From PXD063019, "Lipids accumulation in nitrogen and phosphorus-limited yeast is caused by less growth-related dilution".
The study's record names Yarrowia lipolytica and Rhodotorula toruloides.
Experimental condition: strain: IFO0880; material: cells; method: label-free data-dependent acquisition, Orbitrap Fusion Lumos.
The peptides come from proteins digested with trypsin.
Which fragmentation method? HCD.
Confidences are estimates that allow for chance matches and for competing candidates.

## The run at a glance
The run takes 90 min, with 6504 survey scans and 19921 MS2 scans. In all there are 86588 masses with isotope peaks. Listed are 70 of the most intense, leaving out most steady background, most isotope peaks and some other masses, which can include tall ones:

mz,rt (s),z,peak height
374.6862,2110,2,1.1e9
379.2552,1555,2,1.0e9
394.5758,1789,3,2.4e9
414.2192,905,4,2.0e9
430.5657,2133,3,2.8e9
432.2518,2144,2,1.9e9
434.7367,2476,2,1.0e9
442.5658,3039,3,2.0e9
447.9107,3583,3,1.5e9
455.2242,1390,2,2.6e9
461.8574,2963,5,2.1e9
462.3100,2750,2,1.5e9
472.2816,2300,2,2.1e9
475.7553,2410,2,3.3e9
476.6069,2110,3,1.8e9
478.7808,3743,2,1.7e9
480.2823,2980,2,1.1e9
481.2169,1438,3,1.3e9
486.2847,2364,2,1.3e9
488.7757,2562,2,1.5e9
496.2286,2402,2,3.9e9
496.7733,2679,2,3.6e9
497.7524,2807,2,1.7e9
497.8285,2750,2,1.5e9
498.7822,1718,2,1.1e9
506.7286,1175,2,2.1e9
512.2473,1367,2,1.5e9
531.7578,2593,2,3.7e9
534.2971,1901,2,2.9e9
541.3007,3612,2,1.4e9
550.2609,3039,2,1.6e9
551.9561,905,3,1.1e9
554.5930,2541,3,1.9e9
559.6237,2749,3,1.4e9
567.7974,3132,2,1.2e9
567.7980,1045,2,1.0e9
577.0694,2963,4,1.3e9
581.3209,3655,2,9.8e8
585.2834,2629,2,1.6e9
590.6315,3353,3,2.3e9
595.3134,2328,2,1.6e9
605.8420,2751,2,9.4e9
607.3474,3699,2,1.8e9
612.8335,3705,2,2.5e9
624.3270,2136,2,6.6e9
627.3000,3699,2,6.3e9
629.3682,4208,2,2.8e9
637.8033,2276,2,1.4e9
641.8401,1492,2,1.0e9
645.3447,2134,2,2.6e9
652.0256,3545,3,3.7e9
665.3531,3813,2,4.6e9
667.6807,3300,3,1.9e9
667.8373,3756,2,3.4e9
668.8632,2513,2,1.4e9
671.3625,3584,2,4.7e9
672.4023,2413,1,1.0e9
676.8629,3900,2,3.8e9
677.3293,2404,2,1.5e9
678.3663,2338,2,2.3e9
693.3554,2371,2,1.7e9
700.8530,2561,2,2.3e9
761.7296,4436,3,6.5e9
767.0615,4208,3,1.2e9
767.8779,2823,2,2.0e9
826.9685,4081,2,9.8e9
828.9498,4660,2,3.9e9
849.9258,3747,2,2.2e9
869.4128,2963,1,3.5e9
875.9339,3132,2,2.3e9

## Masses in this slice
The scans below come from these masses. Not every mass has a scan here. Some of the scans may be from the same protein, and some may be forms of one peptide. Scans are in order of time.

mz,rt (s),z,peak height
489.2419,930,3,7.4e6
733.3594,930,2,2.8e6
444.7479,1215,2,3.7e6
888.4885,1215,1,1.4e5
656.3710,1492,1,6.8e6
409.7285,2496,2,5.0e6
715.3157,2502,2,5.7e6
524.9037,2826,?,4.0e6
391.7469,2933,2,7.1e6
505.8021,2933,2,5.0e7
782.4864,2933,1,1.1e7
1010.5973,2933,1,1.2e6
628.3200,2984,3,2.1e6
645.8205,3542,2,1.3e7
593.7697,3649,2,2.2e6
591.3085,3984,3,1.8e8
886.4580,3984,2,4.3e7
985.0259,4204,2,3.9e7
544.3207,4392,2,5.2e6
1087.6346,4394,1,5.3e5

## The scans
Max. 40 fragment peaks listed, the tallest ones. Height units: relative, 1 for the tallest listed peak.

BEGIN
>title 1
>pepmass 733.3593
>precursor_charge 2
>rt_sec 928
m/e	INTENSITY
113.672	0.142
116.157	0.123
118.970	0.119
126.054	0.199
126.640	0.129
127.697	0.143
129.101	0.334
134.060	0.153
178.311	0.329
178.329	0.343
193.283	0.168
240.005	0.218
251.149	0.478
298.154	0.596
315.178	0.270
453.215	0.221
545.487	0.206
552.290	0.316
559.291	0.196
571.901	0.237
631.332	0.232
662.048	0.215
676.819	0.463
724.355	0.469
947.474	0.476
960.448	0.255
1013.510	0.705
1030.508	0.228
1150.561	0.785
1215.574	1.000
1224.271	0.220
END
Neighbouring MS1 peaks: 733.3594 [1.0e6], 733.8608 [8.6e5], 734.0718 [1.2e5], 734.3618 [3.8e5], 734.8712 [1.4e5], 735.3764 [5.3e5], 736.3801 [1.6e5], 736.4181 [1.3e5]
Shortlist:
* IHSDPSNAQANGVR - about even, 60%
Peak annotations: 1215.574 y12, 1013.510 y10, 251.149 b2, 724.355 precursor-H2O++, 676.819 y13++, 453.215 b4

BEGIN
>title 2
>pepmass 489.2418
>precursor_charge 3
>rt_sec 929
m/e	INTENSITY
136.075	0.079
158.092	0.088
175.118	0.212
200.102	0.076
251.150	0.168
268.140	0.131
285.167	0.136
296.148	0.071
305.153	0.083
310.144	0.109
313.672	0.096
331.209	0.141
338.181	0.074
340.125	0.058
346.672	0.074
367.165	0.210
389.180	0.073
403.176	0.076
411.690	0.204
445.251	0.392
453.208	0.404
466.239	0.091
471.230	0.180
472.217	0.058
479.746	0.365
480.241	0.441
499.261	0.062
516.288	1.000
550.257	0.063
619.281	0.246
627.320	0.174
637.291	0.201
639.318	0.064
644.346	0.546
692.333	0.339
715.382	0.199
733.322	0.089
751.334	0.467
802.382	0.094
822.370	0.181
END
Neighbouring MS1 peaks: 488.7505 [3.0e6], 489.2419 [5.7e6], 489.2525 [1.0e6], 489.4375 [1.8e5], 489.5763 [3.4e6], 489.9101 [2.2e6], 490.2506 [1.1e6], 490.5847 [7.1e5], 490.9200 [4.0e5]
Shortlist:
* IHSDPSNAQANGVR - almost certain, 99%
Peak annotations: 516.288 y5, 644.346 y6, 751.334 b7, 453.208 b4, 445.251 y4, 619.281 b6-H2O, 175.118 y1, 367.165 b7-H2O++, 411.690 b8++, 637.291 b6, 715.382 y7, 822.370 b8, 627.320 y6-NH3, 251.150 b2, 331.209 y3, 310.144 b6-H2O++, 733.322 b7-H2O, 158.092 y1-NH3, 200.102 internal AQ, 403.176 b8-NH3++, 338.181 b3, 550.257 b5, 499.261 y5-NH3, 340.125 internal HSD

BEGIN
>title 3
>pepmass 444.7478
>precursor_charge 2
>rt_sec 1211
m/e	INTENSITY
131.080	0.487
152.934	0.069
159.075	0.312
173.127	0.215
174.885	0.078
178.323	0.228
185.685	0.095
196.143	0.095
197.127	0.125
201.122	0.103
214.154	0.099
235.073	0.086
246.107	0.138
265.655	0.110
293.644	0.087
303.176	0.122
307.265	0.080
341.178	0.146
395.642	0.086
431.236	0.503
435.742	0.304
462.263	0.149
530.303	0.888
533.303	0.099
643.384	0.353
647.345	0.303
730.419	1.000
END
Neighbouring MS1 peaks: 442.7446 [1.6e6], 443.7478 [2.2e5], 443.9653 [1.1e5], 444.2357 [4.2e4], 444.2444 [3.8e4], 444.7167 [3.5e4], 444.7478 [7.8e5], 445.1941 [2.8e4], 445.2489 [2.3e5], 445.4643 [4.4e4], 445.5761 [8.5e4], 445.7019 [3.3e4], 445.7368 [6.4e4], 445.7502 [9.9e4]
Shortlist:
* SASLVQQR - almost certain, 99%
Peak annotations: 730.419 y6, 530.303 y4, 431.236 y3, 131.080 a2, 643.384 y5, 159.075 b2, 435.742 precursor-H2O++, 173.127 internal SL-CO, 341.178 b4-H2O, 246.107 b3, 303.176 y2, 265.655 y4++, 201.122 internal SL

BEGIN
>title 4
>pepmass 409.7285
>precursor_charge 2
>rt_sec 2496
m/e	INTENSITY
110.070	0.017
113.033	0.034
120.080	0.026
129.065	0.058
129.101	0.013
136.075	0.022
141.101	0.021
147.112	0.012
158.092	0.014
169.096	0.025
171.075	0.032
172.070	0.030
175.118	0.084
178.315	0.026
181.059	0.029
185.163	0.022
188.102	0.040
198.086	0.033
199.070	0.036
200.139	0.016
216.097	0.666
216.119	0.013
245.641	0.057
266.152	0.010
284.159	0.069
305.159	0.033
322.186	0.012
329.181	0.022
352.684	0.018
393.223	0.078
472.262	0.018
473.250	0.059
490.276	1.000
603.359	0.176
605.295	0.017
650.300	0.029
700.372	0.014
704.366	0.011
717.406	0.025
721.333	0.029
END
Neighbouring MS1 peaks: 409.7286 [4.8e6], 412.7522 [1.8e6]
Shortlist:
* TNIPAFR - almost certain, 99%
Peak annotations: 490.276 y4, 216.097 b2, 603.359 y5, 175.118 y1, 393.223 y3, 473.250 y4-NH3, 245.641 y4++, 188.102 a2, 199.070 b2-NH3, 198.086 b2-H2O, 305.159 y2-NH3, 120.080 F immonium, 717.406 y6, 169.096 internal PA, 329.181 b3, 141.101 internal PA-CO, 472.262 y4-H2O, 158.092 y1-NH3, 700.372 y6-NH3, 322.186 y2

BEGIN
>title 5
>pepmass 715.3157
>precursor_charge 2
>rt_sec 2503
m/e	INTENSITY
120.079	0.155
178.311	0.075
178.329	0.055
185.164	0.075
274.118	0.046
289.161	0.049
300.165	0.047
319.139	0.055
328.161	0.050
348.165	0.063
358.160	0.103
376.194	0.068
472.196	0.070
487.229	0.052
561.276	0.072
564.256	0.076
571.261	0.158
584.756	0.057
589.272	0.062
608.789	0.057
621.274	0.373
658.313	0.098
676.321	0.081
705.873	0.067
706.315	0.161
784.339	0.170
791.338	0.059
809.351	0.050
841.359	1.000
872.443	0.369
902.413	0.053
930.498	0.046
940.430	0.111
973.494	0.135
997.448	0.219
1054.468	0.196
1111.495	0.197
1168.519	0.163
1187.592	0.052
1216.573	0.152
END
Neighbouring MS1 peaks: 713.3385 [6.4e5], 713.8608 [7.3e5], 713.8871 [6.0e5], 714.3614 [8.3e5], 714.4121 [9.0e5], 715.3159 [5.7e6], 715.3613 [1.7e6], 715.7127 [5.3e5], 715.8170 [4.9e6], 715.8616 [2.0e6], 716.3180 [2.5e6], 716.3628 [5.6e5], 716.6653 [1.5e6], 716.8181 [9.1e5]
Shortlist:
* GGFGGGGVGYGGMSGGR - almost certain, 99%
Peak annotations: 841.359 y9, 621.274 y7, 997.448 y11, 1111.495 y13, 1054.468 y12, 784.339 y8, 1168.519 y14, 706.315 precursor-H2O++, 571.261 b8-H2O, 120.079 F immonium, 940.430 y10, 564.256 y6, 561.276 a8, 472.196 b7-H2O, 376.194 y4, 589.272 b8, 791.338 b10-H2O, 584.756 y14++, 319.139 b4, 809.351 b10, 289.161 y3
Likely interfering peptide: IEDVTPVPTDSTR (2+), giving 358.160 b3, 676.321 y6, 872.443 y8, 973.494 y9, 1187.592 y11

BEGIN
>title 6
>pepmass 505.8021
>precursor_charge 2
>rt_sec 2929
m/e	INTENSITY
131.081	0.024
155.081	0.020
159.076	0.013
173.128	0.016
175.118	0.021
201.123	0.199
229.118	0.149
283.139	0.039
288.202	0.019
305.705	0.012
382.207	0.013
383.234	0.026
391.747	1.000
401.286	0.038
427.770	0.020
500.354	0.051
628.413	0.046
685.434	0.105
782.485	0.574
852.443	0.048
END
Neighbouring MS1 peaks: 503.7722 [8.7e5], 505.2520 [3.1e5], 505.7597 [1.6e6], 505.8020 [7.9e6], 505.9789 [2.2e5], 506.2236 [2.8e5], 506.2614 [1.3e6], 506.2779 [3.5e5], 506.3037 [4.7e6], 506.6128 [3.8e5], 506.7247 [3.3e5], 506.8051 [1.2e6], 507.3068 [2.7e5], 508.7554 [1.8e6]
Shortlist:
* VEPGQVLLR - almost certain, 99%
Peak annotations: 391.747 y7++, 782.485 y7, 201.123 a2, 229.118 b2, 685.434 y6, 500.354 y4, 628.413 y5, 283.139 internal PGQ, 401.286 y3, 383.234 y7-NH3++, 175.118 y1, 155.081 internal PG, 288.202 y2, 382.207 internal PGQV

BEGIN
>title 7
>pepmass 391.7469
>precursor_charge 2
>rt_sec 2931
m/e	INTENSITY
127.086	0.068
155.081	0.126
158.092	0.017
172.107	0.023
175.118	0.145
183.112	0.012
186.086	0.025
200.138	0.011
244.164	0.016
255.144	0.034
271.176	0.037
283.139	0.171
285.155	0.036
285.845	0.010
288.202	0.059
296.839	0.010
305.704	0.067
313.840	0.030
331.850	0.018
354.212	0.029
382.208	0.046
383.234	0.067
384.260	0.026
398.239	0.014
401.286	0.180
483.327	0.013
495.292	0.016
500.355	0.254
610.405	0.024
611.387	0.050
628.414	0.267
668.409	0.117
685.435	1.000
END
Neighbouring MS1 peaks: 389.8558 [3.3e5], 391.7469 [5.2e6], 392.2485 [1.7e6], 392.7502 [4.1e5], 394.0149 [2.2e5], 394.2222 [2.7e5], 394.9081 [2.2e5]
Compared with scan 6, the neutral mass is about 228.11 Da lighter. The two peak together, so the shorter may have broken off the longer in the ion source. Recurring here: that scan's y1, y2, y3, y4, y5 and y6.
Shortlist:
* PGQVLLR - almost certain, 99%
Peak annotations: 685.435 y6, 628.414 y5, 500.355 y4, 401.286 y3, 283.139 b3, 175.118 y1, 155.081 b2, 668.409 y6-NH3, 127.086 a2, 383.234 precursor-NH3++, 288.202 y2, 611.387 y5-NH3, 382.208 b4, 271.176 y2-NH3, 285.155 internal GQV, 255.144 a3, 354.212 a4, 384.260 y3-NH3, 186.086 internal GQ, 158.092 y1-NH3, 495.292 b5, 398.239 internal GQVL, 483.327 y4-NH3

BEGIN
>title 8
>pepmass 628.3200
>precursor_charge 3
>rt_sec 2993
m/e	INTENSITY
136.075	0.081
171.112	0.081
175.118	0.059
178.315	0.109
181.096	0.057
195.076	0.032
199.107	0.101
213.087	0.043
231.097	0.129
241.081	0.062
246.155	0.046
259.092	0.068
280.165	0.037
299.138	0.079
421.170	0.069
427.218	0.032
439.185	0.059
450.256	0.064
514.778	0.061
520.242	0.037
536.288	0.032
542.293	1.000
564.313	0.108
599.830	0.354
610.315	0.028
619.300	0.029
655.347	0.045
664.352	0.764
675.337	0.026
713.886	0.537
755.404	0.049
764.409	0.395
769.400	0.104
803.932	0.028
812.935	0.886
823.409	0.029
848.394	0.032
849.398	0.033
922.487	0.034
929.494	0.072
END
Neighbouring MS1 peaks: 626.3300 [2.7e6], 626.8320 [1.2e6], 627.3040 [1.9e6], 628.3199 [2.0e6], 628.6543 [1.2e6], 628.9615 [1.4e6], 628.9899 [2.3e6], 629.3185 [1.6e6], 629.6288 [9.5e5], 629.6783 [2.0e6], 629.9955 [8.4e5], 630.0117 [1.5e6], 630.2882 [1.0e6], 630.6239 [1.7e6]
Shortlist:
* EEPTVEAVEGTARPLER - almost certain, 99%
Peak annotations: 542.293 y15+++, 812.935 y15++, 664.352 y12++, 713.886 y13++, 764.409 y14++, 599.830 y11++, 231.097 a2, 564.313 y10++, 199.107 internal PT, 171.112 internal AV, 259.092 b2, 450.256 y8++, 241.081 b2-H2O, 514.778 y9++, 175.118 y1, 439.185 b4-H2O, 181.096 internal PT-H2O, 755.404 y14-H2O++, 655.347 y12-H2O++, 427.218 internal EPTV, 803.932 y15-H2O++

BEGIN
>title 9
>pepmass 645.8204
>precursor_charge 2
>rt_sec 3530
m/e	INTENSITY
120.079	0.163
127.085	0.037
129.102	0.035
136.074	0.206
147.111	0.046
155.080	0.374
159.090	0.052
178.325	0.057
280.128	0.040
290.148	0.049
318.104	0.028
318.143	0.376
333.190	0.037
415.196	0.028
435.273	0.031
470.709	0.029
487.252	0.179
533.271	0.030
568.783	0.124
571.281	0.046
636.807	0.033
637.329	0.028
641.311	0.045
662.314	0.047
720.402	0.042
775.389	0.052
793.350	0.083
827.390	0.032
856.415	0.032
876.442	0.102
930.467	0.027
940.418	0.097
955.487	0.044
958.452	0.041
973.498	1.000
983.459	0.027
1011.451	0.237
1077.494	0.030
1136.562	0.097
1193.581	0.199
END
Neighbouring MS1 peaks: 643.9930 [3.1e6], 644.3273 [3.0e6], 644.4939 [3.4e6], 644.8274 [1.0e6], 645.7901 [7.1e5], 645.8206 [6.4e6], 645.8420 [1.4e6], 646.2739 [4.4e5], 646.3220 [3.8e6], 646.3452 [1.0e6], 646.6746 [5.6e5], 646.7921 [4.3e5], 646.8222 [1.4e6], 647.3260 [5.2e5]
Shortlist:
* PGYPTIEEAWK - almost certain, 99%
Peak annotations: 973.498 y8, 318.143 b3, 155.080 b2, 136.074 Y immonium, 1193.581 y10, 487.252 y8++, 568.783 y9++, 876.442 y7, 1136.562 y9, 775.389 y6, 159.090 W immonium, 290.148 a3, 662.314 y5, 147.111 y1, 641.311 internal PTIEEA, 955.487 y8-H2O, 958.452 b9, 333.190 y2, 127.085 a2, 129.102 y1-H2O, 636.807 precursor-H2O++, 533.271 y4, 415.196 b4

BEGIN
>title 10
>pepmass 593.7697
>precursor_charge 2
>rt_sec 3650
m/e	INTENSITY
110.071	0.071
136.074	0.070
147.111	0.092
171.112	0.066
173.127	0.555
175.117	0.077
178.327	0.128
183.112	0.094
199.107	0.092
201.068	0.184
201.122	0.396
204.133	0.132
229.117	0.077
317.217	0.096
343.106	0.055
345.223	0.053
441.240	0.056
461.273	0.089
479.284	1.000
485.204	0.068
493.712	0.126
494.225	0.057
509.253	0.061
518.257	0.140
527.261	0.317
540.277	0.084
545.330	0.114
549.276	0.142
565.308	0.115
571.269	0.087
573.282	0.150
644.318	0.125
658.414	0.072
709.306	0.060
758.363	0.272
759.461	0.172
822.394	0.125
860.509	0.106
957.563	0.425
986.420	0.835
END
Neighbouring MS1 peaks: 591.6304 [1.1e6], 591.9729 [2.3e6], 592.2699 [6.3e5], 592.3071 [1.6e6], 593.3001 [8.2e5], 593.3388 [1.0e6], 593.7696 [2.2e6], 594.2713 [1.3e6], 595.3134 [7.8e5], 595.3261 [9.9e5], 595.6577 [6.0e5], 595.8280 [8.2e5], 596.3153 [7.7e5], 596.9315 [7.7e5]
Shortlist:
* SLC(+125.05)NAC(+125.05)GLR - highly likely, 95%
Peak annotations: 986.420 y7, 173.127 a2, 201.122 b2, 758.363 y6, 573.282 y4, 493.712 y7++, 644.318 y5, 183.112 b2-H2O, 175.117 y1, 485.204 y7-NH3++, 345.223 y3

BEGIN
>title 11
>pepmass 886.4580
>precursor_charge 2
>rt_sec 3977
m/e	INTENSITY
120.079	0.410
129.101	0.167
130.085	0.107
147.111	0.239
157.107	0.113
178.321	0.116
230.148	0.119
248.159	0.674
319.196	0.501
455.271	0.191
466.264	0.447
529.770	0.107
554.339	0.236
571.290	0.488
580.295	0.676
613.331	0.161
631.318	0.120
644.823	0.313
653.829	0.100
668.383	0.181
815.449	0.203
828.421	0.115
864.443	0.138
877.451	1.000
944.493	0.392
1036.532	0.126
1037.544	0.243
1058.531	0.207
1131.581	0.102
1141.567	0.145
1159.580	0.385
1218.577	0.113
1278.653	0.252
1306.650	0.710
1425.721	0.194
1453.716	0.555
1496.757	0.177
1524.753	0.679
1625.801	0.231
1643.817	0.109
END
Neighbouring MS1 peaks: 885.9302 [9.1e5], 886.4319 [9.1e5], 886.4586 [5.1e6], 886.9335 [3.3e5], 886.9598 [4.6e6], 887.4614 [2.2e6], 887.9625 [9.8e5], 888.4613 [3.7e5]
Shortlist:
* RQAVVNFENTFFATK - almost certain, 99%
Peak annotations: 877.451 precursor-H2O++, 1306.650 b11, 1524.753 b13, 580.295 b10++, 248.159 y2, 1453.716 b12, 319.196 y3, 571.290 b10-H2O++, 466.264 y4, 120.079 F immonium, 944.493 b8, 1159.580 b10, 644.823 b11-H2O++, 1278.653 a11, 147.111 y1, 554.339 b5, 1625.801 b14, 1058.531 b9, 815.449 b7, 1425.721 a12, 455.271 b4, 668.383 b6, 1496.757 a13, 129.101 y1-H2O, 613.331 y5, 1141.567 b10-H2O, 230.148 y2-H2O, 828.421 y7, 1218.577 y10, 529.770 b9++, 130.085 y1-NH3, 1131.581 a10, 653.829 b11++

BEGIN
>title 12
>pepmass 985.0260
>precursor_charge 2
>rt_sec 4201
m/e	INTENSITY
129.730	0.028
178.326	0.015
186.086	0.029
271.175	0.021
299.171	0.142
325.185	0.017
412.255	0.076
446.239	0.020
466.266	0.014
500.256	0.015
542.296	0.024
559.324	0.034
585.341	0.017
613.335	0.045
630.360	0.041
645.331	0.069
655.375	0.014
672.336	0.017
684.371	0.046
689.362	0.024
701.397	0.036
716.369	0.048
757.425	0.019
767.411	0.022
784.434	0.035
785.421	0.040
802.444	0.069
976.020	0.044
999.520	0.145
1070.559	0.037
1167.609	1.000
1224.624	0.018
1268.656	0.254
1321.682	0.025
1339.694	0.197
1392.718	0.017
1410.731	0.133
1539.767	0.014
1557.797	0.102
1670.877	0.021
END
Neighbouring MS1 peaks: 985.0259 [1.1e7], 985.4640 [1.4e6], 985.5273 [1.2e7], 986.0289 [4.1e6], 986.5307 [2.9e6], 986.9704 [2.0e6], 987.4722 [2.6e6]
Shortlist:
* NALLFAATPAPSVAPSAAGSR - almost certain, 99%
Peak annotations: 1167.609 y13, 1268.656 y14, 1339.694 y15, 999.520 y11, 299.171 b3, 1410.731 y16, 1557.797 y17, 412.255 b4, 645.331 y7, 802.444 b8, 716.369 y8, 684.371 b7-NH3, 613.335 b6-NH3, 976.020 precursor-H2O++, 630.360 b6, 785.421 b8-NH3, 1070.559 y12, 701.397 b7, 784.434 b8-H2O, 559.324 b5, 186.086 b2, 1321.682 y15-H2O, 542.296 b5-NH3, 1670.877 y18, 271.175 a3, 1392.718 y16-H2O

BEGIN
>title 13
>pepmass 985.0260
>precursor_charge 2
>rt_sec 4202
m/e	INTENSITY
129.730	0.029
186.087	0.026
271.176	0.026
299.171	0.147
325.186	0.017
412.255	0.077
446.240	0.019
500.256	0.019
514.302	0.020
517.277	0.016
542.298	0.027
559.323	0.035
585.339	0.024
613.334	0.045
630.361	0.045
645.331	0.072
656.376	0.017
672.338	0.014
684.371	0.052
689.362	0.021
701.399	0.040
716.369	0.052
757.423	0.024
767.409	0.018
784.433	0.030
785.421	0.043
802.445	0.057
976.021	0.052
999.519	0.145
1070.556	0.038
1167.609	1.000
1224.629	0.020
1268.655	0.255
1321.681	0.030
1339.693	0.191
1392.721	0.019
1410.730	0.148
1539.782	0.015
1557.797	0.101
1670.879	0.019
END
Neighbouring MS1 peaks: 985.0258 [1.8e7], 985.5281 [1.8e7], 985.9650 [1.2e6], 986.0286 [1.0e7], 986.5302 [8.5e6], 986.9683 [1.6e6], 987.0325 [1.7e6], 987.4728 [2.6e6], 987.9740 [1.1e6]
The same precursor as scan 12 and at about the same time. Recurring here: that scan's y11, y12, y13, y14, y15, y16, y17 and y18.
Shortlist:
* NALLFAATPAPSVAPSAAGSR - almost certain, 99%
Peak annotations: 1167.609 y13, 1268.655 y14, 1339.693 y15, 1410.730 y16, 299.171 b3, 999.519 y11, 1557.797 y17, 412.255 b4, 645.331 y7, 802.445 b8, 716.369 y8, 976.021 precursor-H2O++, 684.371 b7-NH3, 613.334 b6-NH3, 630.361 b6, 785.421 b8-NH3, 701.399 b7, 1070.556 y12, 559.323 b5, 1321.681 y15-H2O, 784.433 b8-H2O, 542.298 b5-NH3, 271.176 a3, 186.087 b2, 1392.721 y16-H2O, 1670.879 y18, 1539.782 y17-H2O

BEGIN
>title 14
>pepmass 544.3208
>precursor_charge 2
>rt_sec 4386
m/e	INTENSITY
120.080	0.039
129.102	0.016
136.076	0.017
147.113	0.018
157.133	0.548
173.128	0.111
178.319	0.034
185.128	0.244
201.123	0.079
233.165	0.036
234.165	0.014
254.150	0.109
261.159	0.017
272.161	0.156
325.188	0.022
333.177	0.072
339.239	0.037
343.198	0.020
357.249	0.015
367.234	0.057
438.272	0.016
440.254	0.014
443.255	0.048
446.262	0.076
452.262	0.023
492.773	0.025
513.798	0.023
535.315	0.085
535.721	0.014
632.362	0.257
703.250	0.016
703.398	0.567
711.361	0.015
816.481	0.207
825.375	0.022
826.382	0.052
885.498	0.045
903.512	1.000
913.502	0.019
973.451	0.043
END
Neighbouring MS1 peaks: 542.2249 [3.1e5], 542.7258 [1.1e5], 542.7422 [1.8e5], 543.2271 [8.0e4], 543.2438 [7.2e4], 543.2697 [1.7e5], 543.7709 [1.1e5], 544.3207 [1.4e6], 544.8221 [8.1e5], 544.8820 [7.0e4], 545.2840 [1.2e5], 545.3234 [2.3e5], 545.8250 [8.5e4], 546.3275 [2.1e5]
Shortlist:
* ALSLASVLGEK - almost certain, 99%
Peak annotations: 903.512 y9, 703.398 y7, 157.133 a2, 632.362 y6, 185.128 b2, 816.481 y8, 272.161 b3, 173.128 internal LS-CO, 254.150 b3-H2O, 535.315 precursor-H2O++, 201.123 internal LS, 446.262 y4, 333.177 y3, 367.234 b4-H2O, 443.255 y9-H2O++, 885.498 y9-H2O, 452.262 y9++, 343.198 y7-H2O++, 147.113 y1, 129.102 y1-H2O, 438.272 b5-H2O

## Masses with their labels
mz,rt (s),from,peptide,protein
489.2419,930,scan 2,IHSDPSNAQANGVR,Profilin (A0A061AKI4)
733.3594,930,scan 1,IHSDPSNAQANGVR (uncertain),"Profilin (A0A061AKI4), if the peptide is right"
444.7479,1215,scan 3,SASLVQQR,"Iron-sulfur cluster biogenesis chaperone, mitochondrial (A0A061B5K6)"
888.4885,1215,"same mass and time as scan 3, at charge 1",SASLVQQR,"Iron-sulfur cluster biogenesis chaperone, mitochondrial (A0A061B5K6)"
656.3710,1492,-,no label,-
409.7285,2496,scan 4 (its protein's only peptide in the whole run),TNIPAFR,Sorting nexin-3 (A0A061BKW6) (rests on one peptide)
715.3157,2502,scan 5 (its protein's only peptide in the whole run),GGFGGGGVGYGGMSGGR,U1 small nuclear ribonucleoprotein 70 kDa (A0A0K3CR10) (rests on one peptide)
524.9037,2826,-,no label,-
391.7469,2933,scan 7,PGQVLLR,BY PROTMAP: gi|472587808|gb|EMS25304.1| indole-3-acetaldehyde reductase (NADPH) [Rhodosporidium toruloides NP11] gi|647398869|emb|CDR43119.1| RHTO0S07e08504g1_1 [Rhodosporidium toruloides] (A0A0K3CGF4)
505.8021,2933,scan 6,VEPGQVLLR,BY PROTMAP: gi|472587808|gb|EMS25304.1| indole-3-acetaldehyde reductase (NADPH) [Rhodosporidium toruloides NP11] gi|647398869|emb|CDR43119.1| RHTO0S07e08504g1_1 [Rhodosporidium toruloides] (A0A0K3CGF4)
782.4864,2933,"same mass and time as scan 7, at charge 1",PGQVLLR,BY PROTMAP: gi|472587808|gb|EMS25304.1| indole-3-acetaldehyde reductase (NADPH) [Rhodosporidium toruloides NP11] gi|647398869|emb|CDR43119.1| RHTO0S07e08504g1_1 [Rhodosporidium toruloides] (A0A0K3CGF4)
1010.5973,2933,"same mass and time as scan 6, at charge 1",VEPGQVLLR,BY PROTMAP: gi|472587808|gb|EMS25304.1| indole-3-acetaldehyde reductase (NADPH) [Rhodosporidium toruloides NP11] gi|647398869|emb|CDR43119.1| RHTO0S07e08504g1_1 [Rhodosporidium toruloides] (A0A0K3CGF4)
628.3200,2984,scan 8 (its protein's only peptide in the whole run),EEPTVEAVEGTARPLER,DNA replication checkpoint mediator MRC1 domain-containing protein (A0A0K3CGE9) (rests on one peptide)
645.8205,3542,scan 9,PGYPTIEEAWK,BY PROTMAP: gi|472587808|gb|EMS25304.1| indole-3-acetaldehyde reductase (NADPH) [Rhodosporidium toruloides NP11] gi|647398869|emb|CDR43119.1| RHTO0S07e08504g1_1 [Rhodosporidium toruloides] (A0A0K3CGF4)
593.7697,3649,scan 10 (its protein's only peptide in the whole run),SLC(+125.05)NAC(+125.05)GLR,RHTO0S07e04170g1_1 (A0A061AZ07) (rests on one peptide)
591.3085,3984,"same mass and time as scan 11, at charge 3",RQAVVNFENTFFATK,"Iron-sulfur cluster biogenesis chaperone, mitochondrial (A0A061B5K6)"
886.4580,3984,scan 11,RQAVVNFENTFFATK,"Iron-sulfur cluster biogenesis chaperone, mitochondrial (A0A061B5K6)"
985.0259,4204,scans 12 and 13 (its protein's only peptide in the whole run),NALLFAATPAPSVAPSAAGSR,Uncharacterized protein (A0A0K3CDT8) (rests on one peptide)
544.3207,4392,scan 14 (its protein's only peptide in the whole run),ALSLASVLGEK,Mmc1 C-terminal domain-containing protein (A0A0K3CCG0) (rests on one peptide)
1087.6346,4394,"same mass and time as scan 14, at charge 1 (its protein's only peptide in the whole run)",ALSLASVLGEK,Mmc1 C-terminal domain-containing protein (A0A0K3CCG0) (rests on one peptide)

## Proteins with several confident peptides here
- Scans 3 and 11: 2 peptides of Iron-sulfur cluster biogenesis chaperone, mitochondrial (RHTO0S_10e00210g, A0A061B5K6). These scans cover residues 18-25 and 87-101 of its 660 residues.
- Scans 6, 7 and 9: 3 peptides of BY PROTMAP: gi|472587808|gb|EMS25304.1| indole-3-acetaldehyde reductase (NADPH) [Rhodosporidium toruloides NP11] gi|647398869|emb|CDR43119.1| RHTO0S07e08504g1_1 [Rhodosporidium toruloides] (FGENESH: predicted gene_7.284, A0A0K3CGF4). These scans cover residues 118-128 and 231-239 of its 300 residues.